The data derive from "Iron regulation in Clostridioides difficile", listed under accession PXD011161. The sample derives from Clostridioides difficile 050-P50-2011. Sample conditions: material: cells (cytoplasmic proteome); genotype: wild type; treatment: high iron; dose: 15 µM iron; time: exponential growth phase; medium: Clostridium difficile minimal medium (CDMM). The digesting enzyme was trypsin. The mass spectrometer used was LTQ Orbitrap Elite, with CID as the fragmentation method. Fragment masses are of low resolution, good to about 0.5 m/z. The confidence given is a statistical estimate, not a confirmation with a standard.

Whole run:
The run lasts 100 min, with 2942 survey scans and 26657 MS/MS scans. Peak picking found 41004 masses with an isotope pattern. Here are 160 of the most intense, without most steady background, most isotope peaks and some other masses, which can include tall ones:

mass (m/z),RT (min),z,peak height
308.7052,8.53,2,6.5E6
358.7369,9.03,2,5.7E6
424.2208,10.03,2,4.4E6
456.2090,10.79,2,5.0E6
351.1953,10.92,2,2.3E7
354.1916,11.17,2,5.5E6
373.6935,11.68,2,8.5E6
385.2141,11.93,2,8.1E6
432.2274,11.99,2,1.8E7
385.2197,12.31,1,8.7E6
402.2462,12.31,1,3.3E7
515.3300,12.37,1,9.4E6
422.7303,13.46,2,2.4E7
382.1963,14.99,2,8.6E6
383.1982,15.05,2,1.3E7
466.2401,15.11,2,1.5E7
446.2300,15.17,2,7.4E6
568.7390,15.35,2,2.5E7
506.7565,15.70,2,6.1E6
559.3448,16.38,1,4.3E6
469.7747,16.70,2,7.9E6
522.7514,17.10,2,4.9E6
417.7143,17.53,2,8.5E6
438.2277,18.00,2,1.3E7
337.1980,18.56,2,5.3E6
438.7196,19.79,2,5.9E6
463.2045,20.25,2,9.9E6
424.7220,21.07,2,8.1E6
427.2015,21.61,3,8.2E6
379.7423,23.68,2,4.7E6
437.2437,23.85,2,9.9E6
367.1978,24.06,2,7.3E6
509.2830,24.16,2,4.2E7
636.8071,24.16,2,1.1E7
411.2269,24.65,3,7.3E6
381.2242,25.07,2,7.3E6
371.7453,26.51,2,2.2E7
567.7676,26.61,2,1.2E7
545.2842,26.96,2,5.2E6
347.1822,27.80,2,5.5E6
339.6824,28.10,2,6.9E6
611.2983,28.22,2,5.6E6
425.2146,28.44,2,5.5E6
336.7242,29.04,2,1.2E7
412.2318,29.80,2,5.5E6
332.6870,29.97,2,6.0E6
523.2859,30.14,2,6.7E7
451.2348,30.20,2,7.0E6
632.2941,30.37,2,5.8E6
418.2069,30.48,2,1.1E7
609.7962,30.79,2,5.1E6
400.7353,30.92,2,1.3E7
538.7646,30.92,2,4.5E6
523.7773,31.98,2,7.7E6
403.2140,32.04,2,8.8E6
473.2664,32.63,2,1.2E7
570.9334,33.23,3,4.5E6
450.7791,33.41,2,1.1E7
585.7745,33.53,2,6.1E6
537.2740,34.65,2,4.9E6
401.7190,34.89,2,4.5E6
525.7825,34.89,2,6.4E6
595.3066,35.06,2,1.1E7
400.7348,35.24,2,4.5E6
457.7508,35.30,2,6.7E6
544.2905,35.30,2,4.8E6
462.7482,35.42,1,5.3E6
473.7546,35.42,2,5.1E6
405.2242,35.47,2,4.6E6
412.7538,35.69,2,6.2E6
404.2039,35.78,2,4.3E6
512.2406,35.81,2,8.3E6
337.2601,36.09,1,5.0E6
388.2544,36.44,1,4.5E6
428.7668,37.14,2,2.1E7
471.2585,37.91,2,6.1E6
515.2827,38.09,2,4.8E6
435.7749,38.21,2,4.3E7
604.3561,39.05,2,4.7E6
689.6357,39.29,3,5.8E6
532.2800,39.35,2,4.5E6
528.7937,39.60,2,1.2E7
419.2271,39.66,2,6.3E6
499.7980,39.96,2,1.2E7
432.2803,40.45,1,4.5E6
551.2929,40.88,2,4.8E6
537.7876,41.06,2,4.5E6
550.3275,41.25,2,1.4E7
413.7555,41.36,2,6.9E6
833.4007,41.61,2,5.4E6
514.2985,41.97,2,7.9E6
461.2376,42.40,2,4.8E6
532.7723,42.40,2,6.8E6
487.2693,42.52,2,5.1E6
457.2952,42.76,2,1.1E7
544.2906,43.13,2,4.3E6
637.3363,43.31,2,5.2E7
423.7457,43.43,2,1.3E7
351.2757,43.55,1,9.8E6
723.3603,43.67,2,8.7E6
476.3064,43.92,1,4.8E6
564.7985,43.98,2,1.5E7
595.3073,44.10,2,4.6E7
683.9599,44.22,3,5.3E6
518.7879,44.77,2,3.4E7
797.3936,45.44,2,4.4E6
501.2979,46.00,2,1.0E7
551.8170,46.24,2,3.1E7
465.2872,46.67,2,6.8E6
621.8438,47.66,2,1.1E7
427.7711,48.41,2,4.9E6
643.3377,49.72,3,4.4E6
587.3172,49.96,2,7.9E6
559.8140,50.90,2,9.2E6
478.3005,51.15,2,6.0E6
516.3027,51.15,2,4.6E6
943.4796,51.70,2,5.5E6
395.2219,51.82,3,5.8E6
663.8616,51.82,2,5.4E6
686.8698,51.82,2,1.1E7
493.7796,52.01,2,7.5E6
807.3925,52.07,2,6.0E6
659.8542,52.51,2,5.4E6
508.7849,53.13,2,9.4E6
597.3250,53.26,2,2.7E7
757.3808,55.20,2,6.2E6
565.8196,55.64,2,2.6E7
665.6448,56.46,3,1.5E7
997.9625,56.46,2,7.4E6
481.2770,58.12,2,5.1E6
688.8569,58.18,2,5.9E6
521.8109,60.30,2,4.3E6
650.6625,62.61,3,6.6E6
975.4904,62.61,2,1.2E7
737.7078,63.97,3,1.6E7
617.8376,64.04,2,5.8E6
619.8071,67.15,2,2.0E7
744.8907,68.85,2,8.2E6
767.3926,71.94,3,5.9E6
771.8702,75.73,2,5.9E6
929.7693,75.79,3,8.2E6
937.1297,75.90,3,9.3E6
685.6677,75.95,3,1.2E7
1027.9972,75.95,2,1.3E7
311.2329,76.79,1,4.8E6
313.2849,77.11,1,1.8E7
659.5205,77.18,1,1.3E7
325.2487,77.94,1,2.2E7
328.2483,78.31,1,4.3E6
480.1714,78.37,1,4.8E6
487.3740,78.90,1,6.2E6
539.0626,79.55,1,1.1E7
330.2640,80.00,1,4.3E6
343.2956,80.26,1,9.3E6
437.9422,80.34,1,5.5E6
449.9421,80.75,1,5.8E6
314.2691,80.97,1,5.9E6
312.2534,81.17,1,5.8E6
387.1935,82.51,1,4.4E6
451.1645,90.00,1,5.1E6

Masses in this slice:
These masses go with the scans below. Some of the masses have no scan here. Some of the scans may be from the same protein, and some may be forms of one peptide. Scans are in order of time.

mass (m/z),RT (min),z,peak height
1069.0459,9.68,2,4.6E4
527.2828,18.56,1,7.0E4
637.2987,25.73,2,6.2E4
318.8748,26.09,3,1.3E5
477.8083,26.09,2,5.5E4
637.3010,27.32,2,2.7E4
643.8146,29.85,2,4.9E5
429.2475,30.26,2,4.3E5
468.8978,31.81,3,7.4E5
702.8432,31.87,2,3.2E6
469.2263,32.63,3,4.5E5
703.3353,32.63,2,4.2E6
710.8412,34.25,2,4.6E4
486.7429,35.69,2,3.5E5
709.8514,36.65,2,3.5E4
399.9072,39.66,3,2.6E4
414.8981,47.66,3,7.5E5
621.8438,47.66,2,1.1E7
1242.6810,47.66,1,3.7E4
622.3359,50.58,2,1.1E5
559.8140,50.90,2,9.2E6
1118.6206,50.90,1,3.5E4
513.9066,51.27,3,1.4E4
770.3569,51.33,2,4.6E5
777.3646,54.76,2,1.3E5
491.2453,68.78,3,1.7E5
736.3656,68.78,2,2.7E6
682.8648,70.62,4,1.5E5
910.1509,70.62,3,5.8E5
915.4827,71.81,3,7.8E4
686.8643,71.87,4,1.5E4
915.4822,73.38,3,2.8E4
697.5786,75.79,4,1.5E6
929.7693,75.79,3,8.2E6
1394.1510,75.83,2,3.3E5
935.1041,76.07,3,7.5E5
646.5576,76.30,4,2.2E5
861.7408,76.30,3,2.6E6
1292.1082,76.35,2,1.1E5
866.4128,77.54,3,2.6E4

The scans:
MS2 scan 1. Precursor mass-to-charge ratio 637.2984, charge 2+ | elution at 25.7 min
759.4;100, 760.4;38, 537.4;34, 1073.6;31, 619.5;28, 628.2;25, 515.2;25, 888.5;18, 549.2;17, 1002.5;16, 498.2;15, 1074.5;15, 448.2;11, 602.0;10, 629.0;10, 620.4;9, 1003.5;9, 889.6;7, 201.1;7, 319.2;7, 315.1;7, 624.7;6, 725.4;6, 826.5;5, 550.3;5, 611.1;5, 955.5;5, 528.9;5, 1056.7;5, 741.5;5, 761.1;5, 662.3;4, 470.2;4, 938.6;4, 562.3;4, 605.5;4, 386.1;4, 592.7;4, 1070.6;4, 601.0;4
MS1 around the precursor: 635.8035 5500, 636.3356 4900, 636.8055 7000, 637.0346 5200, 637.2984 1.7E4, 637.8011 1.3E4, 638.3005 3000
Proposed peptide: AQ[Deamidated]ANEPLTEDGK
Chance of being right: 0.90
Not ruled out: AQAN[Deamidated]EPLTEDGK (prob. 0.05)
The peaks do not settle the modification site.
Source protein: DNA-directed RNA polymerase subunit beta (rpoB, Q18CF1)
Ions assigned for the first candidate:
b2	201.1
y3	319.2
b4	386.1
y4	448.2
b5-NH3	498.2
b5	515.2
y10++	537.4
y5	549.2
y5 M+1	550.3
y11++	602.0
precursor-H2O++	628.2
y6	662.3
b7	725.4
y7-H2O	741.5
y7	759.4
y7 M+1	760.4
b8	826.5
y8	888.5
y8 M+1	889.6
b9-NH3	938.6
b9	955.5
y9	1002.5
y9 M+1	1003.5
b10	1070.6
y10	1073.6
y10 M+1	1074.5

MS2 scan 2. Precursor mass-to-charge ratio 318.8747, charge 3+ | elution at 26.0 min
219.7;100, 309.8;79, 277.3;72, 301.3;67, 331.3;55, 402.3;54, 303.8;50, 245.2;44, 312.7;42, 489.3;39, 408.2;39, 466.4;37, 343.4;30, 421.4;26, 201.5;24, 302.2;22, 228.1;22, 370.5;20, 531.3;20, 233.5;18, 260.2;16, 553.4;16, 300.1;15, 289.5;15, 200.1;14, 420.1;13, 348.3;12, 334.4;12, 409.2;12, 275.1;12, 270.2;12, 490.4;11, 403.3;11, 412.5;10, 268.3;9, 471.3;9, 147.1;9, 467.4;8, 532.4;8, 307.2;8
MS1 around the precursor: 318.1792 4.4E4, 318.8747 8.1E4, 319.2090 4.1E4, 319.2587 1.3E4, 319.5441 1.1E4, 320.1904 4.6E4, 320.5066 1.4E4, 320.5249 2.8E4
Proposed peptide: IRPVSAAIK
Chance of being right: 0.99
Source protein: DNA-directed RNA polymerase subunit beta (rpoB, Q18CF1)
Ions assigned:
y1	147.1
y5++	245.2
y2	260.2
b2	270.2
b5++	277.3
b6++	312.7
y3	331.3
y7++	343.4
b7++	348.3
y4	402.3
y4 M+1	403.3
y8++	421.4
b4	466.4
b4 M+1	467.4
y5	489.3
y5 M+1	490.4
b5	553.4

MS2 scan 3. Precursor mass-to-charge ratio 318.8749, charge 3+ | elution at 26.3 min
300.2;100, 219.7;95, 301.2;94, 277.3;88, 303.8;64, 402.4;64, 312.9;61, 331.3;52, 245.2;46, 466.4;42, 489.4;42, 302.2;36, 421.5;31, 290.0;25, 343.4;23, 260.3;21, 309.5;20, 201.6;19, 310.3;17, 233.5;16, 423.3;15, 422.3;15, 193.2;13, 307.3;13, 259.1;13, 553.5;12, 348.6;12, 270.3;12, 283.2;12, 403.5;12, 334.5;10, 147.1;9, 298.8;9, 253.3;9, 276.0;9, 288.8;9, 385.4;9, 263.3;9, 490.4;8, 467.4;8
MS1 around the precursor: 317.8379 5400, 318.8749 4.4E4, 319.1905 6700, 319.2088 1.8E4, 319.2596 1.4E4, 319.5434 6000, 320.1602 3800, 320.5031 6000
Same precursor as scan 2 and at about the same time. The peaks in common include that scan's y1, y2, y3, y4, y5, y5++, y7++ and y8++.
Proposed peptide: IRPVSAAIK
Chance of being right: 0.99
Source protein: DNA-directed RNA polymerase subunit beta (rpoB, Q18CF1)
Ions assigned:
y1	147.1
y5++	245.2
b2-NH3	253.3
y2	260.3
b2	270.3
b5++	277.3
b6++	312.9
y3	331.3
y7++	343.4
y4	402.4
y4 M+1	403.5
y8++	421.5
b4	466.4
b4 M+1	467.4
y5	489.4
y5 M+1	490.4
b5	553.5

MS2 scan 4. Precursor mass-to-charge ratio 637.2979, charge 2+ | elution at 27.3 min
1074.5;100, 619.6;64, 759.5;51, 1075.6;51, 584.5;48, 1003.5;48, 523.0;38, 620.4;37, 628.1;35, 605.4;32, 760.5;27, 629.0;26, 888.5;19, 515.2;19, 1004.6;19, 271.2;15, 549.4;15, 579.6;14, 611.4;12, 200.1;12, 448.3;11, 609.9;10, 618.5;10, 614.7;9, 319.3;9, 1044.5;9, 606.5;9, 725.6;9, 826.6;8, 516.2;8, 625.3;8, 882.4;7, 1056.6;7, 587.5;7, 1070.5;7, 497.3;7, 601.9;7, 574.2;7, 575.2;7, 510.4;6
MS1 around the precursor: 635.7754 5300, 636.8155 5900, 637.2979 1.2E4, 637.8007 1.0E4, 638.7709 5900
Same precursor as scan 1, but 2 min later. A modification may sit on another residue here, which would move the fragments between the two sites. The peaks in common include that scan's b5, b10, y3, y4, y5, y7, y8 and y11++.
Proposed peptide: AQAN[Deamidated]EPLTEDGK
Chance of being right: 0.99
Source protein: DNA-directed RNA polymerase subunit beta (rpoB, Q18CF1)
Ions assigned:
b2	200.1
b3	271.2
y3	319.3
y4	448.3
b5-H2O	497.3
b5	515.2
b5 M+1	516.2
y5	549.4
y11++	601.9
precursor-H2O++	628.1
y7	759.5
y7 M+1	760.5
y8	888.5
y9	1003.5
y9 M+1	1004.6
y10-H2O	1056.6
b10	1070.5
y10	1074.5
y10 M+1	1075.6

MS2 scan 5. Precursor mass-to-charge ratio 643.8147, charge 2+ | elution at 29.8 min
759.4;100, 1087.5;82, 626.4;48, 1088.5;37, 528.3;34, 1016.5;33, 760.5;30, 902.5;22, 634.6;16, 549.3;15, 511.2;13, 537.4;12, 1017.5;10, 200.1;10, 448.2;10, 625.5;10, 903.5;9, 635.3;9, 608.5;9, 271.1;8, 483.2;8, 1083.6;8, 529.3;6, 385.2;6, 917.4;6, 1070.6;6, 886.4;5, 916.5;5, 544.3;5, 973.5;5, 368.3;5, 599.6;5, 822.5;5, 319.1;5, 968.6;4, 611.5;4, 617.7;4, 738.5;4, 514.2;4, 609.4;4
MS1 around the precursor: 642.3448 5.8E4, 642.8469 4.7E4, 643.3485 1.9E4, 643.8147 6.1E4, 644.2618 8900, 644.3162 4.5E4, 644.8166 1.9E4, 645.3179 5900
Compared with scan 1, this peptide measures about 13.03 Da heavier. Shared peaks include that scan's y3, y4, y5 and y7. Moved by the same mass, divided by the ion's charge: scan 1's b5 to 528.3, b7 to 738.5, b9 to 968.6, b10 to 1083.6, y10++ to 544.3.
Proposed peptide: AQANE[Methyl]PLTEDGK
Chance of being right: 0.90
Source protein: DNA-directed RNA polymerase subunit beta (rpoB, Q18CF1)
Ions assigned:
b2	200.1
b3	271.1
y3	319.1
b4-NH3	368.3
b4	385.2
y4	448.2
b5-NH3	511.2
b5	528.3
b5 M+1	529.3
y10++	544.3
y5	549.3
y11++	608.5
b6	625.5
b7	738.5
y7	759.4
y7 M+1	760.5
b8-NH3	822.5
y8	902.5
y8 M+1	903.5
b9	968.6
y9	1016.5
y9 M+1	1017.5
y10-NH3	1070.6
b10	1083.6
y10	1087.5
y10 M+1	1088.5

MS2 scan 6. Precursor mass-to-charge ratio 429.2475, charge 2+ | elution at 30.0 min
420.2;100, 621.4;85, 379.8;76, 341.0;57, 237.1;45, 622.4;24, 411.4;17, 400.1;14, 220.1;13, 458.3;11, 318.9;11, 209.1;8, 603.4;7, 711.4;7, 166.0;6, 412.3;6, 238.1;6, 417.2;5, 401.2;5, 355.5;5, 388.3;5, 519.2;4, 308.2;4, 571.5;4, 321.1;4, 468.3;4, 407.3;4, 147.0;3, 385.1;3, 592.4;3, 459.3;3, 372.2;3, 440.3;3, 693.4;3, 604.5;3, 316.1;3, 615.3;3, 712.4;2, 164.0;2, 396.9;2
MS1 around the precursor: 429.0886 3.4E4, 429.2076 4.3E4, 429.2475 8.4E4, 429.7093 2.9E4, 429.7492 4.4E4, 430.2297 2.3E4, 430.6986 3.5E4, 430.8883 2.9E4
Proposed peptide: VHYPTLK
Chance of being right: 0.98
Source protein: DNA-directed RNA polymerase subunit beta (rpoB, Q18CF1)
Ions assigned:
y1	147.0
a2	209.1
b2	237.1
a3	372.2
y6++	379.8
b3	400.1
b3 M+1	401.2
precursor-H2O++	420.2
y4-H2O	440.3
y4	458.3
y4 M+1	459.3
y5-H2O	603.4
y5-H2O M+1	604.5
y5	621.4
y5 M+1	622.4
b6-H2O	693.4
b6	711.4
b6 M+1	712.4

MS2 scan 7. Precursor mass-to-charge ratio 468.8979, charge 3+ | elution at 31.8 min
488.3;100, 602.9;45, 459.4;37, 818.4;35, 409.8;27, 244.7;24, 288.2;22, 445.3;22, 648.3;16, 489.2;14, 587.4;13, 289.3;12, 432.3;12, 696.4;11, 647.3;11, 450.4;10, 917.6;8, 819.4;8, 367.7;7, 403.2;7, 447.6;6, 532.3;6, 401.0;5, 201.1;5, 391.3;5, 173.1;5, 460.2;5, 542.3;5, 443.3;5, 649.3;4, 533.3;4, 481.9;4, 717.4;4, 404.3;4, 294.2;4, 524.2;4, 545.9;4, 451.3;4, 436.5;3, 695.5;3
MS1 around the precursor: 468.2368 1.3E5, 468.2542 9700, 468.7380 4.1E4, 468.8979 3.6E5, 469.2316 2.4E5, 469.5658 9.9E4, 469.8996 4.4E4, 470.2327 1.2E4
Proposed peptide: TVNGAVEM[Oxidation]VPESR
Chance of being right: 0.99
Source protein: DNA-directed RNA polymerase subunit beta (rpoB, Q18CF1)
Ions assigned:
b2	201.1
y4++	244.7
y5++	294.2
y6++	367.7
y3	391.3
b8++	409.8
y7++	432.3
b5	443.3
b9-H2O++	450.4
b9++	459.4
y8++	481.9
y4	488.3
y4 M+1	489.2
b6	542.3
y10++	545.9
y5	587.4
y11++	602.9
y6-NH3	717.4
b8	818.4
b8 M+1	819.4
b9	917.6

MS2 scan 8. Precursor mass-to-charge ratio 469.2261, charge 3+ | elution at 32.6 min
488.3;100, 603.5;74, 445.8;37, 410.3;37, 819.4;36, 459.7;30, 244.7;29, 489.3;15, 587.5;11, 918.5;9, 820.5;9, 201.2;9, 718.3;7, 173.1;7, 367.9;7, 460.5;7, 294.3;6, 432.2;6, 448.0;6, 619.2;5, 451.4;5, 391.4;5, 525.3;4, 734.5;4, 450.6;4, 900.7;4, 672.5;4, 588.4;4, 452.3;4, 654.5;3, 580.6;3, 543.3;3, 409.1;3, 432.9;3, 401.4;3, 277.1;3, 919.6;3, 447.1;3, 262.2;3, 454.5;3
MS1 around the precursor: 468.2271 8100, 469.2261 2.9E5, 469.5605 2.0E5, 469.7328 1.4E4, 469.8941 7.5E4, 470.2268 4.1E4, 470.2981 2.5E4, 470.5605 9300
Compared with scan 7, this peptide measures about 0.98 Da heavier. Recurring here: scan 7's b2, b9++, y3, y4, y4++, y5, y5++ and y6++.
Proposed peptide: TVN[Deamidated]GAVEM[Oxidation]VPESR
Chance of being right: 0.95
Source protein: DNA-directed RNA polymerase subunit beta (rpoB, Q18CF1)
Ions assigned:
b2	201.2
y4++	244.7
y2	262.2
y5++	294.3
y6++	367.9
y3	391.4
b8-H2O++	401.4
b8++	410.3
b9++	459.7
y4	488.3
y4 M+1	489.3
b6-H2O	525.3
b6	543.3
y5	587.5
y5 M+1	588.4
y11++	603.5
b7-H2O	654.5
b7	672.5
y6	734.5
b8	819.4
b8 M+1	820.5
b9	918.5
b9 M+1	919.6

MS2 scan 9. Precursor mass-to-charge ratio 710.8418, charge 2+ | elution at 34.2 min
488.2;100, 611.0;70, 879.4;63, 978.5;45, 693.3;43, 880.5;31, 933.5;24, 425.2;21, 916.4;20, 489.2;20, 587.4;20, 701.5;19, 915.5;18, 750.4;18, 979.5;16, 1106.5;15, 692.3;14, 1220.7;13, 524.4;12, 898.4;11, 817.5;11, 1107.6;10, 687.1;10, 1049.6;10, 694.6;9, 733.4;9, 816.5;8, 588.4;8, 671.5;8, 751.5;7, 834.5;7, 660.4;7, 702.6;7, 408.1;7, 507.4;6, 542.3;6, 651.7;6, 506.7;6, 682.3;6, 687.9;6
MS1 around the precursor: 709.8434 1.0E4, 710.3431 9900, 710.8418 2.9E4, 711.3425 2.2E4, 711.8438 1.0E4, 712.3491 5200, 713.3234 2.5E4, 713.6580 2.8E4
Compared with scan 7, the neutral mass is about 16.00 Da heavier. Shared peaks include that scan's b6, y4 and y5. Shifted by that mass, divided by the ion's charge: that scan's b8 to 834.5, b9 to 933.5, y11++ to 611.0.
Proposed peptide: TVNGAVEM[Dioxidation]VPESR
Chance of being right: 0.90
Source protein: DNA-directed RNA polymerase subunit beta (rpoB, Q18CF1)
Ions assigned:
b5-H2O	425.2
y4	488.2
y4 M+1	489.2
b6-H2O	524.4
b6	542.3
y5	587.4
y5 M+1	588.4
y11++	611.0
y12++	660.4
b7	671.5
y6-NH3	733.4
y6	750.4
y6 M+1	751.5
b8-H2O	816.5
b8-NH3	817.5
b8	834.5
y7	879.4
y7 M+1	880.5
b9-H2O	915.5
b9-NH3	916.4
b9	933.5
y8	978.5
y8 M+1	979.5
y9	1049.6
y10	1106.5
y10 M+1	1107.6
y11	1220.7

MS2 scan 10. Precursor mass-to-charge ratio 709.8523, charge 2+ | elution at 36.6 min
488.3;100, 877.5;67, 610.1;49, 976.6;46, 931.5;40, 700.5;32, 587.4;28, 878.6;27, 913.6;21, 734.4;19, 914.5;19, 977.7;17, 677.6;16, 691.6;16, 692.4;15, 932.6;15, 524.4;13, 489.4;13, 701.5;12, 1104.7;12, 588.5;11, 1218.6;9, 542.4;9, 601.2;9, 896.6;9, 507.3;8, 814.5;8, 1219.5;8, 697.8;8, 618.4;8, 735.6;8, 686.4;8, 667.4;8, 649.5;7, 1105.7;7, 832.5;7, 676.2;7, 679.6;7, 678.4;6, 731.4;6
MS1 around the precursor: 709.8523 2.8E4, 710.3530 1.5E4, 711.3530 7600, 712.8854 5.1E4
Relative to scan 7, this peptide measures about 14.02 Da heavier. Recurring here: that scan's b6, y4 and y5. Moved by the same mass, divided by the ion's charge: scan 7's b8 to 832.5, b9 to 931.5, y11++ to 610.1.
Proposed peptide: TVNGAVE[Methyl]M[Oxidation]VPESR
Chance of being right: 0.90
Source protein: DNA-directed RNA polymerase subunit beta (rpoB, Q18CF1)
Ions assigned:
y4	488.3
y4 M+1	489.4
b6-H2O or y9++	524.4
b6	542.4
y5	587.4
y5 M+1	588.5
y11++	610.1
b7-H2O	667.4
precursor-H2O++	700.5
y6	734.4
y6 M+1	735.6
b8-H2O	814.5
b8	832.5
y7	877.5
y7 M+1	878.6
b9-H2O	913.6
b9	931.5
b9 M+1	932.6
y8	976.6
y8 M+1	977.7
y10	1104.7
y10 M+1	1105.7
y11	1218.6
y11 M+1	1219.5

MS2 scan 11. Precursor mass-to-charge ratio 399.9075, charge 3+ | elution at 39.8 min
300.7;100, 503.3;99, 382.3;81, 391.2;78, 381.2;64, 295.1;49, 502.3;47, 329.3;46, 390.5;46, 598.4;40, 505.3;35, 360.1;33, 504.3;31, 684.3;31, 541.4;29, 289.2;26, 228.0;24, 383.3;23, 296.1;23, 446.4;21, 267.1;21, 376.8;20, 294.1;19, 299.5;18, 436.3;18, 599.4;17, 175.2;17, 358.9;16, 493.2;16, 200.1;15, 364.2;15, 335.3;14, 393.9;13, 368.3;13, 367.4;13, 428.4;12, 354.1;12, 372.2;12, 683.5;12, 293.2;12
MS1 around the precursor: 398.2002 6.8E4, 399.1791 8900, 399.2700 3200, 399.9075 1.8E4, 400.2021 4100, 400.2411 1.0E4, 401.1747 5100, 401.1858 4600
Proposed peptide: RLSALGPGGLSR[Methyl]
Chance of being right: 0.80
Not ruled out: anything else (prob. 0.20)
Source protein: DNA-directed RNA polymerase subunit beta (rpoB, Q18CF1), if the peptide is right
Ions assigned:
y6++	300.7
y7++ or a3	329.3
y3-NH3	372.2
b8++ or y8-H2O++	376.8
b4 or y4-H2O	428.4
y4	446.4
y5	503.3
y5 M+1	504.3
b11++	505.3
b5	541.4
b6	598.4
b6 M+1	599.4

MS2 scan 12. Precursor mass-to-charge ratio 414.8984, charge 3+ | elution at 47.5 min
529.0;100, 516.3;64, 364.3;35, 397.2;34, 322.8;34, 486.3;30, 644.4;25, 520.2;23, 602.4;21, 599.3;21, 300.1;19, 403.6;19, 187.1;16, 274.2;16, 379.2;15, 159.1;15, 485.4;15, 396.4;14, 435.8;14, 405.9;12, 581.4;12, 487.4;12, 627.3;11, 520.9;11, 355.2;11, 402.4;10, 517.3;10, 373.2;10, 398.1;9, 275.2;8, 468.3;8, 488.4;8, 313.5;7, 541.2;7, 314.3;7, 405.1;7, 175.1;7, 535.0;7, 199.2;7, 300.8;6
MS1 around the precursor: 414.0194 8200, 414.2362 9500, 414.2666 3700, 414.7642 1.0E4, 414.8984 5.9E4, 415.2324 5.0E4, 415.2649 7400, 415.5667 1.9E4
Proposed peptide: SVGELLQNQVR
Chance of being right: 0.99
Source protein: DNA-directed RNA polymerase subunit beta (rpoB, Q18CF1)
Ions assigned:
a2	159.1
y1	175.1
b2	187.1
y2	274.2
b6++	300.1
y5++	322.8
b4-H2O or b7-H2O++	355.2
b7++	364.3
b4	373.2
y6++	379.2
y3	402.4
y7++	435.8
b5-H2O	468.3
b9++	485.4
b5	486.3
b5 M+1	487.4
y4	516.3
y4 M+1	517.3
y9++	529.0
b10++	535.0
b6	599.3
y5-NH3	627.3
y5	644.4

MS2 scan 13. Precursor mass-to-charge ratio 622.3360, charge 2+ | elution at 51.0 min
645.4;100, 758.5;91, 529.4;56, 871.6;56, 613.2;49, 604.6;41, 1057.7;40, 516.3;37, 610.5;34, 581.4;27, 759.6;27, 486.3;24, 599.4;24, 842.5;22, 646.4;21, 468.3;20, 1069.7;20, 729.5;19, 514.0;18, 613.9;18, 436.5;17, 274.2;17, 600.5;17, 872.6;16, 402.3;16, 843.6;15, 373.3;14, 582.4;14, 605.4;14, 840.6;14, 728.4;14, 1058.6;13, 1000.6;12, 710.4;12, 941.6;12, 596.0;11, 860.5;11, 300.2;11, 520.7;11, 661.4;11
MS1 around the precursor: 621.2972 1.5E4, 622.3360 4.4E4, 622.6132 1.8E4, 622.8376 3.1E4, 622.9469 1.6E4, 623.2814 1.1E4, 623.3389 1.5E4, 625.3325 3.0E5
Relative to scan 12, this peptide measures about 0.98 Da heavier. Recurring here: scan 12's b4, b5, b6, y2, y3, y4 and y9++.
Proposed peptide: SVGELLQ[Deamidated]NQVR
Chance of being right: 0.98
Source protein: DNA-directed RNA polymerase subunit beta (rpoB, Q18CF1)
Ions assigned:
y2	274.2
b4	373.3
y3	402.3
y7++	436.5
b5-H2O	468.3
b5	486.3
y4	516.3
y9++	529.4
b6-H2O	581.4
b6	599.4
precursor-H2O++	613.2
y5	645.4
y5 M+1	646.4
b7-H2O	710.4
b7	728.4
y6	758.5
y6 M+1	759.6
b8	842.5
b8 M+1	843.6
y7	871.6
y7 M+1	872.6
y8	1000.6
y9	1057.7
y9 M+1	1058.6
b10	1069.7

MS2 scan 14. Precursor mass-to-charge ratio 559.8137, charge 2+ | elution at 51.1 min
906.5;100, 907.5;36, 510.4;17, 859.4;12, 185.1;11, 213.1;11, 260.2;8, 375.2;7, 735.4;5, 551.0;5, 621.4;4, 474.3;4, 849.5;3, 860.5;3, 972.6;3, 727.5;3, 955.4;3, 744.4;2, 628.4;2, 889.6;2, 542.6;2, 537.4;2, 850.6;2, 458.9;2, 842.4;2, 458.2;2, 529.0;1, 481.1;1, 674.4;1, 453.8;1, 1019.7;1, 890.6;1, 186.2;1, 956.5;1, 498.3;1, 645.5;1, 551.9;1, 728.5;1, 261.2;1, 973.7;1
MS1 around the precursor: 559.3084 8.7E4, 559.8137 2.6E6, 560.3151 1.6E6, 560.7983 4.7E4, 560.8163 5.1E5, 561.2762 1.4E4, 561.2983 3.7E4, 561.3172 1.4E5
Proposed peptide: VIGNNFVDIK
Chance of being right: 0.99
Source protein: DNA-directed RNA polymerase subunit beta (rpoB, Q18CF1)
Ions assigned:
a2	185.1
b2	213.1
y2	260.2
y3	375.2
y4	474.3
b5	498.3
y9++	510.4
precursor-H2O++	551.0
y5	621.4
b6-NH3	628.4
b7-NH3	727.5
b7-NH3 M+1	728.5
y6	735.4
b7	744.4
y7	849.5
y7 M+1	850.6
b8	859.4
b8 M+1	860.5
y8-NH3	889.6
y8-NH3 M+1	890.6
y8	906.5
y8 M+1	907.5
b9-NH3	955.4
b9-NH3 M+1	956.5
b9	972.6
b9 M+1	973.7

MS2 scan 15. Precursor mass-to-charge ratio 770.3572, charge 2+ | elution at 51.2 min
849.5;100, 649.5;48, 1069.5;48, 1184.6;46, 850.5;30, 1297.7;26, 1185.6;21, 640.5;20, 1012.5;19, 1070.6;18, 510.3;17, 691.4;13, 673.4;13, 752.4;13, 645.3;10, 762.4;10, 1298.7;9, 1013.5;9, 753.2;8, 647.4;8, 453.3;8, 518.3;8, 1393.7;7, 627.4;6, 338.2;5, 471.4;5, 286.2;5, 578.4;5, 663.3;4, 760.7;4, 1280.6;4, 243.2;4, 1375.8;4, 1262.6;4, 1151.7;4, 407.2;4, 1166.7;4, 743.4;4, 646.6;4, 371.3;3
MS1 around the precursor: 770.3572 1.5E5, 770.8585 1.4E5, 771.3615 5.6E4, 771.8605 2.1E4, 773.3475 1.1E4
Proposed peptide: EILDGYSDEEEIK
Chance of being right: 0.99
Source protein: DNA-directed RNA polymerase subunit beta (rpoB, Q18CF1)
Ions assigned:
b2	243.2
b3-H2O	338.2
y3-H2O	371.3
b4-H2O	453.3
b4	471.4
b5-H2O	510.3
y4	518.3
y11-H2O++	640.5
y5	647.4
y11++	649.5
b6-H2O	673.4
b6	691.4
y6	762.4
y7	849.5
y7 M+1	850.5
y8	1012.5
y8 M+1	1013.5
y9	1069.5
y9 M+1	1070.6
b10	1151.7
y10-H2O	1166.7
y10	1184.6
y10 M+1	1185.6
b11-H2O	1262.6
y11	1297.7
y11 M+1	1298.7
b12-H2O	1375.8

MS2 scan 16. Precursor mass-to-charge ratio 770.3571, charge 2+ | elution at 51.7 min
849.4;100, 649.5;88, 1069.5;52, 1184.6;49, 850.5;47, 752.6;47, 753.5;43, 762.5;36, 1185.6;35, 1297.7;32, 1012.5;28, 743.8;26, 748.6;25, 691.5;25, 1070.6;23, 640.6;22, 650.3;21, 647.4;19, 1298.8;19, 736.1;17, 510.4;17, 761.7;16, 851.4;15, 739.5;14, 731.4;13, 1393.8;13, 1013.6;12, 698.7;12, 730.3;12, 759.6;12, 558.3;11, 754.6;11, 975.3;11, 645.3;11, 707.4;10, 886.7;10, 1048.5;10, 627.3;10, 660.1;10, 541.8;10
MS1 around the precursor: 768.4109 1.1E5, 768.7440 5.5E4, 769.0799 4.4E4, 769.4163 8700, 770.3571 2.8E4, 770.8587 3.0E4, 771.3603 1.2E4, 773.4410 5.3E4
Same precursor as scan 15. The peaks in common include that scan's y5, y6, y7, y8, y9, y10, y11 and y11++.
Proposed peptide: EILDGYSDEEEIK
Chance of being right: 0.99
Source protein: DNA-directed RNA polymerase subunit beta (rpoB, Q18CF1)
Ions assigned:
b5-H2O	510.4
y11-H2O++	640.6
y5	647.4
y11++	649.5
b6	691.5
precursor-H2O++	761.7
y6	762.5
y7	849.4
y7 M+1	850.5
y8	1012.5
y8 M+1	1013.6
y9	1069.5
y9 M+1	1070.6
y10	1184.6
y10 M+1	1185.6
y11	1297.7
y11 M+1	1298.8
b12 or y12-NH3	1393.8

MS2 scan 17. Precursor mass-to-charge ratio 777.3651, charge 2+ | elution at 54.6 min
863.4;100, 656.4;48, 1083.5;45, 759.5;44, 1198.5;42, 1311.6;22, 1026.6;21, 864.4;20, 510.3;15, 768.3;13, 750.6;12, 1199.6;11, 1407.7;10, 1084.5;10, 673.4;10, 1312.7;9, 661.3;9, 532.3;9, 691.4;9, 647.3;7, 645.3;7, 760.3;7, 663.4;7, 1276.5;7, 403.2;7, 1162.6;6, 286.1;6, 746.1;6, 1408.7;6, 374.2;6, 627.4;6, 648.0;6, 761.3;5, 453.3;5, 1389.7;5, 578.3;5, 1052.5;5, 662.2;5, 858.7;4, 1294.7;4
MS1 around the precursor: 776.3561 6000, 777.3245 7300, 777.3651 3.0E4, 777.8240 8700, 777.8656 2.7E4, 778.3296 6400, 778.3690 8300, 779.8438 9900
Relative to scan 15, this peptide measures about 14.02 Da heavier. Recurring here: that scan's b6. Shifted by that mass: that scan's y4 to 532.3, y5 to 661.3, y7 to 863.4, y8 to 1026.6, y9 to 1083.5.
Proposed peptide: EILDGYSDEEE[Methyl]IK
Chance of being right: 0.70
Not ruled out: EILDGYSDEE[Methyl]EIK (prob. 0.15); anything else (prob. 0.15)
The peaks do not settle the modification site.
Source protein: DNA-directed RNA polymerase subunit beta (rpoB, Q18CF1)
Ions assigned for the first candidate:
y3	403.2
b4-H2O	453.3
b5-H2O	510.3
y4	532.3
y11-H2O++	647.3
y11++	656.4
y5	661.3
y5 M+1	662.2
a6	663.4
b6-H2O	673.4
b6	691.4
precursor-H2O++	768.3
y7	863.4
y7 M+1	864.4
y8	1026.6
y9	1083.5
y9 M+1	1084.5
y10	1198.5
y10 M+1	1199.6
b11-H2O	1276.5
y11	1311.6
y11 M+1	1312.7
b12-H2O	1389.7
b12	1407.7
b12 M+1	1408.7

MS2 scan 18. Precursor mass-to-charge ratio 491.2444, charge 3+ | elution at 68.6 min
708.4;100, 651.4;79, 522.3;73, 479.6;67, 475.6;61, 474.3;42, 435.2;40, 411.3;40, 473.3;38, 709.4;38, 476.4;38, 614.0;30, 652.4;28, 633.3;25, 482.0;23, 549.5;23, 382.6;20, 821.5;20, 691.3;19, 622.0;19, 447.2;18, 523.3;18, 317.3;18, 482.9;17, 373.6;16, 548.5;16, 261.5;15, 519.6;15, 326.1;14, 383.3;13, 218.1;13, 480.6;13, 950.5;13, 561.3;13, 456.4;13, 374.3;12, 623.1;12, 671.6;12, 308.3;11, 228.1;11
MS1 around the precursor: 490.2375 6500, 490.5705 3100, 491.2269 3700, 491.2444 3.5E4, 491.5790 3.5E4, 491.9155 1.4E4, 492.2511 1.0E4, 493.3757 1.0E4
Proposed peptide: INEFGFIESPYR
Chance of being right: 0.99
Source protein: DNA-directed RNA polymerase subunit beta (rpoB, Q18CF1)
Ions assigned:
b2	228.1
y6++	382.6
b7++	411.3
y3	435.2
y7++	456.4
b8++	475.6
b9++	519.6
y4	522.3
y4 M+1	523.3
y9-H2O++	549.5
b5	561.3
y5-H2O	633.3
y5	651.4
y5 M+1	652.4
b6-NH3	691.3
b6	708.4
b6 M+1	709.4
b7	821.5
b8 or y8-H2O	950.5

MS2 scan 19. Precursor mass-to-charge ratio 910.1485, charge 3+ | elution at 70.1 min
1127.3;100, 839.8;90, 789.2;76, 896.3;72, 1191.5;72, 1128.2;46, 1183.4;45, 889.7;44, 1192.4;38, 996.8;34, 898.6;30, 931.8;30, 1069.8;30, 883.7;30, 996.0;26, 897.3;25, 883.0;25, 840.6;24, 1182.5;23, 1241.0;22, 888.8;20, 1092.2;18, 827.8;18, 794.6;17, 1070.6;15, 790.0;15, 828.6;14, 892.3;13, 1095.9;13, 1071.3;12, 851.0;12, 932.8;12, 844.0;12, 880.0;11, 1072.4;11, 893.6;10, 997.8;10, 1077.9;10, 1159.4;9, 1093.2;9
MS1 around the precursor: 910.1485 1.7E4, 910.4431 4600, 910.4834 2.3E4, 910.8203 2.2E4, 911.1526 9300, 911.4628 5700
Proposed peptide: M[Oxidation]TVQDM[Oxidation]EAITPQALVNIRPVSAAIK
Chance of being right: 0.90
Source protein: DNA-directed RNA polymerase subunit beta (rpoB, Q18CF1)
Ions assigned:
y15++	789.2
y23+++	827.8
y16++	839.8
y17++	896.3
y18++	931.8
y19++	996.0
y20++	1069.8
b19++	1071.3
y21++	1127.3
y22++	1191.5
y23++	1241.0

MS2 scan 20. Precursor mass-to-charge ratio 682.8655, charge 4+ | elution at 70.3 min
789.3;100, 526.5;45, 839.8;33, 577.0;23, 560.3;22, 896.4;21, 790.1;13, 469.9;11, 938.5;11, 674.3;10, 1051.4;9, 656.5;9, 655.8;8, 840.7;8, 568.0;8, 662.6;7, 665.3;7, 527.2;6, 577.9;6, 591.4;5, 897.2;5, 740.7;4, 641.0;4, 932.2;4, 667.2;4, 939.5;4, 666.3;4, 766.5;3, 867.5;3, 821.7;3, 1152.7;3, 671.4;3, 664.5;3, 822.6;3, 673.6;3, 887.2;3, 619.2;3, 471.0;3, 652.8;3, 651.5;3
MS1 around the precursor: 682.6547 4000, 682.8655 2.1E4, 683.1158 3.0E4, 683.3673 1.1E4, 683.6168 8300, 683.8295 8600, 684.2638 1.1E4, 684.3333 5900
Same neutral mass as scan 19, in a different charge state and at about the same time. Recurring here: scan 19's y15++, y16++ and y17++.
Proposed peptide: M[Oxidation]TVQDM[Oxidation]EAITPQALVNIRPVSAAIK
Chance of being right: 0.90
Source protein: DNA-directed RNA polymerase subunit beta (rpoB, Q18CF1)
Ions assigned:
b8++	469.9
y15+++ or b9++	526.5
y16+++	560.3
b10++	577.0
b5	591.4
y12++	641.0
y14++	740.7
y15++	789.3
y16++	839.8
b7	867.5
y17++	896.4
b8	938.5
b8 M+1	939.5
b9	1051.4
b10	1152.7

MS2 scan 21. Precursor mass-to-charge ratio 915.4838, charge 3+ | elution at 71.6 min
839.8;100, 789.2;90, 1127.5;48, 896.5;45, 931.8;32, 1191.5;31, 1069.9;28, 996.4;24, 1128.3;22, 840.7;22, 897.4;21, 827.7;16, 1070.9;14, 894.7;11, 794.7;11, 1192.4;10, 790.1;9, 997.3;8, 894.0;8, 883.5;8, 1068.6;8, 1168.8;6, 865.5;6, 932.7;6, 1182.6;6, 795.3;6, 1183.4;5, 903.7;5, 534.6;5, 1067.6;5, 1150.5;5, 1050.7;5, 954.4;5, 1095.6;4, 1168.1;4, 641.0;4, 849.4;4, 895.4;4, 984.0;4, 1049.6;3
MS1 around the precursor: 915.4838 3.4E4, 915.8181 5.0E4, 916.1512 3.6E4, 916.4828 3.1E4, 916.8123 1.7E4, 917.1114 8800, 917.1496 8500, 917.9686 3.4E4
Against scan 20, this peptide measures about 16.00 Da heavier. The peaks in common include that scan's y12++, y15++ and y16++. Moved by the same mass: scan 20's b7 to 883.5, b8 to 954.4, b9 to 1067.6, b10 to 1168.8.
Proposed peptide: M[Dioxidation]TVQDM[Oxidation]EAITPQALVNIRPVSAAIK
Chance of being right: 0.85
Not ruled out: anything else (prob. 0.15)
Source protein: DNA-directed RNA polymerase subunit beta (rpoB, Q18CF1)
Ions assigned:
y12++	641.0
y15++	789.2
y22+++	794.7
y23+++	827.7
y16++	839.8
b7-H2O	865.5
b7	883.5
y18++	931.8
b8	954.4
y19++	996.4
b9-H2O	1049.6
b9	1067.6
y10	1068.6
y20++	1069.9
y21++	1127.5
b10-H2O	1150.5
b10	1168.8
y22++	1191.5

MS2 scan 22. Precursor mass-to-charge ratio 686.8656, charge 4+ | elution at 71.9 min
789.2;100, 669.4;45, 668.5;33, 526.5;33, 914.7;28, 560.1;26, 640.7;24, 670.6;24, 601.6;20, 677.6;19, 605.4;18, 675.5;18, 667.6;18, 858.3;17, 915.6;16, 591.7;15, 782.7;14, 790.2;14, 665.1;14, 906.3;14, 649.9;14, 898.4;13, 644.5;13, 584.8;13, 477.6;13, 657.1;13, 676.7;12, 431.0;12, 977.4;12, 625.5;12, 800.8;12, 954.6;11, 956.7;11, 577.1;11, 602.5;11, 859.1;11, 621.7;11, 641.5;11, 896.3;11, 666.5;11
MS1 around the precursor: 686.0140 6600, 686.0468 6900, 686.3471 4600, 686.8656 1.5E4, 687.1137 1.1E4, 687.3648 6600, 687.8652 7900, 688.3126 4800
Proposed peptide: M[Oxidation]TVQDM[Dioxidation]EAITPQALVNIRPVSAAIK
Chance of being right: 0.35
Not ruled out: anything else (prob. 0.65)
Source protein: DNA-directed RNA polymerase subunit beta (rpoB, Q18CF1), if the peptide is right
Ions assigned:
y15+++	526.5
y15++ or b14++	789.2
y17++ or b16++	896.3
y9	954.6

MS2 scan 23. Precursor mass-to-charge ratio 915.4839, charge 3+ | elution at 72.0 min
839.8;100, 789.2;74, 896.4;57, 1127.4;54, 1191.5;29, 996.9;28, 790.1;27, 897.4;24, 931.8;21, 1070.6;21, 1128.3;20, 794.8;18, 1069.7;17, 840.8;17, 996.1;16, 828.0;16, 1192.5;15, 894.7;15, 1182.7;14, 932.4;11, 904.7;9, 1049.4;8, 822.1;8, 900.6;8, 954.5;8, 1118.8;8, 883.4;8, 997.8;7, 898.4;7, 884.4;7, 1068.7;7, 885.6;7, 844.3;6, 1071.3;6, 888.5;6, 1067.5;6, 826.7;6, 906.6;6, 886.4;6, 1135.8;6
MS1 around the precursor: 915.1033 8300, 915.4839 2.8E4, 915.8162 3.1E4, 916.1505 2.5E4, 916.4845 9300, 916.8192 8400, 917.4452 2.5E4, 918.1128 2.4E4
Proposed peptide: M[Dioxidation]TVQDM[Oxidation]EAITPQALVNIRPVSAAIK
Chance of being right: 0.35
Not ruled out: anything else (prob. 0.65)
Source protein: DNA-directed RNA polymerase subunit beta (rpoB, Q18CF1), if the peptide is right
Ions assigned:
y15++ or b14++	789.2
y16++	839.8
b7	883.4
y17++ or b16++	896.4
y18++	931.8
y9 or b8	954.5
y19++	996.1
b9-H2O	1049.4
b9	1067.5
y10	1068.7
y20++	1069.7
y21++	1127.4
y22++	1191.5

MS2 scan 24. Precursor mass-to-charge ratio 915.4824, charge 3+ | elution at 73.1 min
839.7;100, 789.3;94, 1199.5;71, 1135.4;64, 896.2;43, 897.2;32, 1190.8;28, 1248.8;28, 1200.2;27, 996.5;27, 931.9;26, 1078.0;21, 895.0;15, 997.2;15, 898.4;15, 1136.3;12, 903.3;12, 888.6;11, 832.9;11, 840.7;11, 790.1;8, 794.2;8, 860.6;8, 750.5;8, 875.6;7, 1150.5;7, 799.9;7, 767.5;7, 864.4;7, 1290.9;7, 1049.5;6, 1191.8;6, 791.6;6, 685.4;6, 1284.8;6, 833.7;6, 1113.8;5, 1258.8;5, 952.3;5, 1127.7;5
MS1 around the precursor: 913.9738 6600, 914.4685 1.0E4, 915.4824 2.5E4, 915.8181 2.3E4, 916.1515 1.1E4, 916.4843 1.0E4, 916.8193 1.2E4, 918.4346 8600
Proposed peptide: M[Oxidation]TVQDM[Dioxidation]EAITPQALVNIRPVSAAIK
Chance of being right: 0.40
Not ruled out: anything else (prob. 0.60)
Source protein: DNA-directed RNA polymerase subunit beta (rpoB, Q18CF1), if the peptide is right
Ions assigned:
y7	685.4
y15++ or b14++	789.3
y22+++	799.9
y23+++	832.9
y16++	839.7
y17++ or b16++	896.2
y18++	931.9
y19++	996.5
b9-H2O	1049.5
y20++	1078.0
y21++	1135.4
b10-H2O	1150.5
y22++	1199.5
y23++	1248.8

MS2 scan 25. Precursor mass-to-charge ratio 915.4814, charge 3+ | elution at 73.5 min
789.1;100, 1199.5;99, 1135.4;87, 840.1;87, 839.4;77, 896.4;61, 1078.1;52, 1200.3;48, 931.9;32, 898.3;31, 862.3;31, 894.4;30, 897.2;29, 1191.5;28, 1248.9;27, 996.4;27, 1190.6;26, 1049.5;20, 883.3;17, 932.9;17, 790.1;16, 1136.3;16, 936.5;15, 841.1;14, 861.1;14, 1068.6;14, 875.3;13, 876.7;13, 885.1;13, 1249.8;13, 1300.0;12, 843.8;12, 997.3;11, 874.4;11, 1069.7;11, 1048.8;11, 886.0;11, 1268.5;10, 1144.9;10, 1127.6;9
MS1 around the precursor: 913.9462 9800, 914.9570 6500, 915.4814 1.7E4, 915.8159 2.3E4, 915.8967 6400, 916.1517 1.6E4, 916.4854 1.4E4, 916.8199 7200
Same precursor as scan 21, but 2 min later. A modification may sit on another residue here, which would move the fragments between the two sites. The peaks in common include scan 21's b7, y10, y15++, y18++ and y19++.
Proposed peptide: M[Oxidation]TVQDM[Dioxidation]EAITPQALVNIRPVSAAIK
Chance of being right: 0.85
Not ruled out: anything else (prob. 0.15)
Source protein: DNA-directed RNA polymerase subunit beta (rpoB, Q18CF1)
Ions assigned:
y15++	789.1
b7	883.3
y17++ or b16++	896.4
y18++	931.9
y19++	996.4
b9-H2O	1049.5
y10	1068.6
y10 M+1	1069.7
y20++	1078.1
y21++	1135.4
y22++	1199.5
y23++	1248.9
b24++	1300.0

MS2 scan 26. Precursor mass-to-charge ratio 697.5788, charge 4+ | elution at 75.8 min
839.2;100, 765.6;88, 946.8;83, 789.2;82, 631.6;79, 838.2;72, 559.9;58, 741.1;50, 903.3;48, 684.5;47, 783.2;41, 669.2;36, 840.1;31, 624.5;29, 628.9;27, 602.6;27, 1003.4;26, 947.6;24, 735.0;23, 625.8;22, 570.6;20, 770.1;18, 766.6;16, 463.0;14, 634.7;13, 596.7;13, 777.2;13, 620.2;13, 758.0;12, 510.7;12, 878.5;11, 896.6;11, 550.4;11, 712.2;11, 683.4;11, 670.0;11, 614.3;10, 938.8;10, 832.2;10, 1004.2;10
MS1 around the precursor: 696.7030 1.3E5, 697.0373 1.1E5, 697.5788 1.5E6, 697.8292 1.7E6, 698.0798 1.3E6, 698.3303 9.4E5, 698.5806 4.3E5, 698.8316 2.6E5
Proposed peptide: EFFGSSQLSQFM[Oxidation]DQTNPLSELTHK
Chance of being right: 0.99
Source protein: DNA-directed RNA polymerase subunit beta (rpoB, Q18CF1)
Ions assigned:
y8++ or b4-H2O	463.0
y14+++	559.9
y16+++	631.6
y17+++	669.2
y19+++	741.1
y13++	765.6
b7	783.2
y14++	839.2
b8-H2O	878.5
b8	896.6
y15++	903.3
y16++	946.8
y17++	1003.4

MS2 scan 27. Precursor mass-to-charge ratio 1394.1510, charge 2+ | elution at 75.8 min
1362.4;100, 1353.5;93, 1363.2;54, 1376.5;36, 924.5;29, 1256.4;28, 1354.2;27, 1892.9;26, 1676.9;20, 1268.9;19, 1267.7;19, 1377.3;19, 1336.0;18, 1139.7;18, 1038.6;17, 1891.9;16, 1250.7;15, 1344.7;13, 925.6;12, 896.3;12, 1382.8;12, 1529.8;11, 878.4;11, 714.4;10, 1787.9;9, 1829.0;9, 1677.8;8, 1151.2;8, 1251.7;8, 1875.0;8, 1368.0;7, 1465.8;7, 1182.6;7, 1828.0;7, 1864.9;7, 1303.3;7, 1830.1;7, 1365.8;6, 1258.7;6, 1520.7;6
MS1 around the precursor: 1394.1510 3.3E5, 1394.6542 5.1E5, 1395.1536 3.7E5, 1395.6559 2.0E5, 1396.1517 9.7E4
Proposed peptide: EFFGSSQLSQFM[Oxidation]DQTNPLSELTHK
Chance of being right: 0.90
Source protein: DNA-directed RNA polymerase subunit beta (rpoB, Q18CF1)
Ions assigned:
y6	714.4
b8-H2O	878.4
b8	896.3
y8	924.5
y8 M+1	925.6
y9	1038.6
y10	1139.7
y21++	1182.6
y11-NH3	1250.7
y11-NH3 M+1	1251.7
y22++	1256.4
b11	1258.7
y11	1267.7
y11 M+1	1268.9
y12-NH3	1365.8
y12	1382.8
b13	1520.7
y13	1529.8
y14	1676.9
y14 M+1	1677.8
y15-NH3	1787.9
y16-NH3	1875.0
y16	1891.9

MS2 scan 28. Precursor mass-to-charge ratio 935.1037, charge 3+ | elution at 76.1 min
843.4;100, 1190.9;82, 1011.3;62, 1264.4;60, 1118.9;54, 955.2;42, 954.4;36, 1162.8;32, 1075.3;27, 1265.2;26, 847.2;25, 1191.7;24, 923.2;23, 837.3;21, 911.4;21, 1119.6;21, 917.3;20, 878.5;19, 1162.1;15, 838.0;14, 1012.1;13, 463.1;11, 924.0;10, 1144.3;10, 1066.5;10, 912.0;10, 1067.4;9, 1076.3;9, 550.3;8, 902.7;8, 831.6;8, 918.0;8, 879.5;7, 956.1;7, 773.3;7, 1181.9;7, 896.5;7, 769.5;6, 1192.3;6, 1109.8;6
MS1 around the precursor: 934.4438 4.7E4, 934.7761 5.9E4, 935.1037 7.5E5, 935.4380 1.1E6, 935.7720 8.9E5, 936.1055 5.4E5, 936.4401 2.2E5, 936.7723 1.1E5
Proposed peptide: EFFGSSQLSQFM[Dioxidation]DQTNPLSELTHK
Chance of being right: 0.35
Not ruled out: anything else (prob. 0.65)
Source protein: DNA-directed RNA polymerase subunit beta (rpoB, Q18CF1), if the peptide is right
Ions assigned:
y8++ or b4-H2O	463.1
b5-H2O	550.3
y13++	773.3
y14-H2O++	838.0
y22+++	843.4
y14++	847.2
b8-H2O	878.5
b8-H2O M+1	879.5
b8	896.5
y15++	911.4
y16++	954.4
y17++	1011.3
y18++	1075.3
y19++	1118.9
y20++	1162.1
y21++	1190.9
y22++	1264.4

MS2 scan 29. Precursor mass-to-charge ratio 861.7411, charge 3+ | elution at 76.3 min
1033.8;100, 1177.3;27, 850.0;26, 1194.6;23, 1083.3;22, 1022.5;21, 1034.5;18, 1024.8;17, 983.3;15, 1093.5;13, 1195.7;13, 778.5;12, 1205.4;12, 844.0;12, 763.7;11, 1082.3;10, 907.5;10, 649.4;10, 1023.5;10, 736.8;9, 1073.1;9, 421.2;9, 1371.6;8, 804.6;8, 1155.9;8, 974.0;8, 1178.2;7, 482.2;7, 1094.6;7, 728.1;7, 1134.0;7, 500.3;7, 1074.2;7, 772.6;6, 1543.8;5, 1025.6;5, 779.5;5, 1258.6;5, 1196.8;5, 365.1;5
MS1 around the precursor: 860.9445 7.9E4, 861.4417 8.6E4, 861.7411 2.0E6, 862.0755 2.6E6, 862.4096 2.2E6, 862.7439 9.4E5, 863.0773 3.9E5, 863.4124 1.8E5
Proposed peptide: ETSTVTDEIHYLTADEEDLFVR
Chance of being right: 0.99
Source protein: DNA-directed RNA polymerase subunit beta (rpoB, Q18CF1)
Ions assigned:
y3	421.2
b5-H2O	500.3
y5	649.4
b14-H2O++	772.6
y6	778.5
y6 M+1	779.5
y13++	804.6
y7	907.5
y16-H2O++	974.0
y16++	983.3
y8	1022.5
y8 M+1	1023.5
y17++	1033.8
b19-H2O++	1073.1
b19++	1082.3
y18++	1083.3
y9	1093.5
y9 M+1	1094.6
y19++	1134.0
b20++	1155.9
y20++	1177.3
y10	1194.6
y10 M+1	1195.7
b21++	1205.4
b11-H2O	1258.6
b12-H2O	1371.6
b14-H2O	1543.8

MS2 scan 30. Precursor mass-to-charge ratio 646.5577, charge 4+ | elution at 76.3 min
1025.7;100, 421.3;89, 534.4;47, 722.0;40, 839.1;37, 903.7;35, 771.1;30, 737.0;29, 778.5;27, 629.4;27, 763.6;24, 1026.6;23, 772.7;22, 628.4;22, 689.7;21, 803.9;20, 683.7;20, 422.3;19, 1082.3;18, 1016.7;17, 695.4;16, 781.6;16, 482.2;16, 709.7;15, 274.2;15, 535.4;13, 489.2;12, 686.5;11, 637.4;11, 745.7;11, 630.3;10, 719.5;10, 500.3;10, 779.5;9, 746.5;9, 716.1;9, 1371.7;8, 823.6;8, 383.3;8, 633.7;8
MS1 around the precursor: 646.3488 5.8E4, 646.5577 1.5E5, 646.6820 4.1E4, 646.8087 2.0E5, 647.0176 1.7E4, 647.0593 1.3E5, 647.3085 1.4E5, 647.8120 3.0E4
Same neutral mass as scan 29, in a different charge state and at about the same time. Shared peaks include that scan's b19++, y3 and y6.
Proposed peptide: ETSTVTDEIHYLTADEEDLFVR
Chance of being right: 0.99
Source protein: DNA-directed RNA polymerase subunit beta (rpoB, Q18CF1)
Ions assigned:
y2	274.2
y3	421.3
y3 M+1	422.3
b5-H2O	500.3
y4	534.4
y4 M+1	535.4
b12-H2O++	686.5
y17+++	689.7
b12++	695.4
b13-H2O++	737.0
b13++	745.7
b14-H2O++	772.7
y6	778.5
y6 M+1	779.5
b14++	781.6
b15++	839.1
b16++	903.7
b18-H2O++	1016.7
b18++	1025.7
b19++	1082.3
b12-H2O	1371.7

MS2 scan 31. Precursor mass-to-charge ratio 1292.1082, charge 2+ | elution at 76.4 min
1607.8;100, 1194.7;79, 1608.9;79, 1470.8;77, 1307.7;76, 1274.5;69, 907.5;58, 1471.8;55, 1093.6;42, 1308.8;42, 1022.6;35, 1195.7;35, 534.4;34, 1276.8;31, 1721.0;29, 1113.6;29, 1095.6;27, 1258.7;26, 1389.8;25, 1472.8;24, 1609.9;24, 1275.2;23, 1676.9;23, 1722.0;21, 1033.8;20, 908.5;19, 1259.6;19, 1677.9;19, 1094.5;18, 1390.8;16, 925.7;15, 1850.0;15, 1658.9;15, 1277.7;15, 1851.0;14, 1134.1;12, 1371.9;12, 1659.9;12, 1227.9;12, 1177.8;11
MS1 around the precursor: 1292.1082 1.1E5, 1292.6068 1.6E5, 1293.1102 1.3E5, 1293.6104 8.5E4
The same neutral mass as scan 29, at another charge and at about the same time. Recurring here: scan 29's y7, y8, y9, y10 and y17++.
Proposed peptide: ETSTVTDEIHYLTADEEDLFVR
Chance of being right: 0.99
Source protein: DNA-directed RNA polymerase subunit beta (rpoB, Q18CF1)
Ions assigned:
y4	534.4
y7	907.5
y7 M+1	908.5
y15++	925.7
y8	1022.6
y17++	1033.8
y9	1093.6
y9 M+1	1094.5
b10-H2O	1095.6
b10	1113.6
y10	1194.7
y10 M+1	1195.7
y21++	1227.9
b11-H2O	1258.7
b11-H2O M+1	1259.6
b11	1276.8
b11 M+1	1277.7
y11	1307.7
y11 M+1	1308.8
b12-H2O	1371.9
b12	1389.8
b12 M+1	1390.8
y12	1470.8
y12 M+1	1471.8
y13	1607.8
y13 M+1	1608.9
b15-H2O	1658.9
b15-H2O M+1	1659.9
b15	1676.9
b15 M+1	1677.9
y14	1721.0
y14 M+1	1722.0
y15	1850.0
y15 M+1	1851.0

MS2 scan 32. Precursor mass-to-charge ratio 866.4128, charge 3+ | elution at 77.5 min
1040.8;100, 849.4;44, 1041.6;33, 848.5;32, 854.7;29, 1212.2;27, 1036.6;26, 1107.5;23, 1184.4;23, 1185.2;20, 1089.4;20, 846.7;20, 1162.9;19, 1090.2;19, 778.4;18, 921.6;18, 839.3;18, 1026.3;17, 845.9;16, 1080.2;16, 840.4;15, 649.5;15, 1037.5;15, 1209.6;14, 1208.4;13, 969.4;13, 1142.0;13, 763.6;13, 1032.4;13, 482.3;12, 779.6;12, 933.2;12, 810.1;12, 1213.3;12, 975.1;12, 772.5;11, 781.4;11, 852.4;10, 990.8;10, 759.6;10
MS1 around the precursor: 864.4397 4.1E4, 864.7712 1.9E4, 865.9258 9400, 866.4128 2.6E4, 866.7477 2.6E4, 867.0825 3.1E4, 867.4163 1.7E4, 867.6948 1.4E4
Against scan 31, this peptide measures about 14.01 Da heavier. Shifted by that mass, divided by the ion's charge: scan 31's y7 to 921.6, y8 to 1036.6, y9 to 1107.5, y10 to 1208.4, y17++ to 1040.8.
Proposed peptide: ETSTVTDEIHYLTADE[Methyl]EDLFVR
Chance of being right: 0.75
Not ruled out: ETSTVTDEIHYLTADEE[Methyl]DLFVR (prob. 0.10); anything else (prob. 0.15)
The peaks do not settle the modification site.
Source protein: DNA-directed RNA polymerase subunit beta (rpoB, Q18CF1)
Ions assigned for the first candidate:
y5	649.5
b14-H2O++	772.5
y6	778.4
b14++	781.4
b15++	839.3
y7	921.6
b17++	975.1
b18++ or y17-NH3++	1032.4
y8	1036.6
y8 M+1	1037.5
y17++	1040.8
b19-H2O++	1080.2
b19++	1089.4
y9	1107.5
b20++	1162.9
y20++	1184.4
y10	1208.4
b21++	1212.2

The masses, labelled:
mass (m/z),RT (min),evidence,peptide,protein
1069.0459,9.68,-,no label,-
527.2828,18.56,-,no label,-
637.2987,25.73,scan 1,AQ[Deamidated]ANEPLTEDGK (site uncertain),rpoB
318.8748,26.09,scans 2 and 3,IRPVSAAIK,rpoB
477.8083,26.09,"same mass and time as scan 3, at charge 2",IRPVSAAIK,rpoB
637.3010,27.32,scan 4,AQAN[Deamidated]EPLTEDGK,rpoB
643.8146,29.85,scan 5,AQANE[Methyl]PLTEDGK,rpoB
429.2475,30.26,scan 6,VHYPTLK,rpoB
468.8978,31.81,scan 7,TVNGAVEM[Oxidation]VPESR,rpoB
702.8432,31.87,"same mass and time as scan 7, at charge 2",TVNGAVEM[Oxidation]VPESR,rpoB
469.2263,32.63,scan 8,TVN[Deamidated]GAVEM[Oxidation]VPESR,rpoB
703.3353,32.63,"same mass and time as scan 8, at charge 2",TVN[Deamidated]GAVEM[Oxidation]VPESR,rpoB
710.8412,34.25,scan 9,TVNGAVEM[Dioxidation]VPESR,rpoB
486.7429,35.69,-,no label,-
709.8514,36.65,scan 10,TVNGAVE[Methyl]M[Oxidation]VPESR,rpoB
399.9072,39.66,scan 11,RLSALGPGGLSR[Methyl] (uncertain),"rpoB, if the peptide is right"
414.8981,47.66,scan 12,SVGELLQNQVR,rpoB
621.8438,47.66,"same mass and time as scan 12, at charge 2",SVGELLQNQVR,rpoB
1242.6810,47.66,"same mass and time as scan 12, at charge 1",SVGELLQNQVR,rpoB
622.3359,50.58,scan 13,SVGELLQ[Deamidated]NQVR,rpoB
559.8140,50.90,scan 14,VIGNNFVDIK,rpoB
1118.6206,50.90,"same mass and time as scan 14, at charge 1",VIGNNFVDIK,rpoB
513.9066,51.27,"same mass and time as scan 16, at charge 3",EILDGYSDEEEIK,rpoB
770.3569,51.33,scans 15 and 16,EILDGYSDEEEIK,rpoB
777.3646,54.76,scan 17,EILDGYSDEEE[Methyl]IK (site uncertain),rpoB
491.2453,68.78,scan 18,INEFGFIESPYR,rpoB
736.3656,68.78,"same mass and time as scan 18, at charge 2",INEFGFIESPYR,rpoB
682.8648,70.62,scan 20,M[Oxidation]TVQDM[Oxidation]EAITPQALVNIRPVSAAIK,rpoB
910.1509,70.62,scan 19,M[Oxidation]TVQDM[Oxidation]EAITPQALVNIRPVSAAIK,rpoB
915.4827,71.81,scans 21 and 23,M[Dioxidation]TVQDM[Oxidation]EAITPQALVNIRPVSAAIK,rpoB
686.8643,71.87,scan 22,M[Oxidation]TVQDM[Dioxidation]EAITPQALVNIRPVSAAIK (only a guess),"rpoB, if the peptide is right"
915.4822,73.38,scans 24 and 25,M[Oxidation]TVQDM[Dioxidation]EAITPQALVNIRPVSAAIK,rpoB
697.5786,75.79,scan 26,EFFGSSQLSQFM[Oxidation]DQTNPLSELTHK,rpoB
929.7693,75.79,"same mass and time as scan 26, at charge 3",EFFGSSQLSQFM[Oxidation]DQTNPLSELTHK,rpoB
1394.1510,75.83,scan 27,EFFGSSQLSQFM[Oxidation]DQTNPLSELTHK,rpoB
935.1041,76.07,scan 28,EFFGSSQLSQFM[Dioxidation]DQTNPLSELTHK (only a guess),"rpoB, if the peptide is right"
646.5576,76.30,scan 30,ETSTVTDEIHYLTADEEDLFVR,rpoB
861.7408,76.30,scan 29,ETSTVTDEIHYLTADEEDLFVR,rpoB
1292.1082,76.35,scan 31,ETSTVTDEIHYLTADEEDLFVR,rpoB
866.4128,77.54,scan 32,ETSTVTDEIHYLTADE[Methyl]EDLFVR (site uncertain),rpoB

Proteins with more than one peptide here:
- Scans 1, 2, 3, 4, 5, 6, 7, 8, 9, 10, 12, 13, 14, 15, 16, 17, 18, 19, 20, 21, 25, 26, 27, 29, 30, 31 and 32: 11 peptides of DNA-directed RNA polymerase subunit beta (rpoB, Q18CF1). These scans cover residues 337-346, 362-381, 431-441, 455-503, 557-568, 573-606 and 616-628 of its 1238 residues. Scans 11, 22, 23, 24 and 28 may belong here too.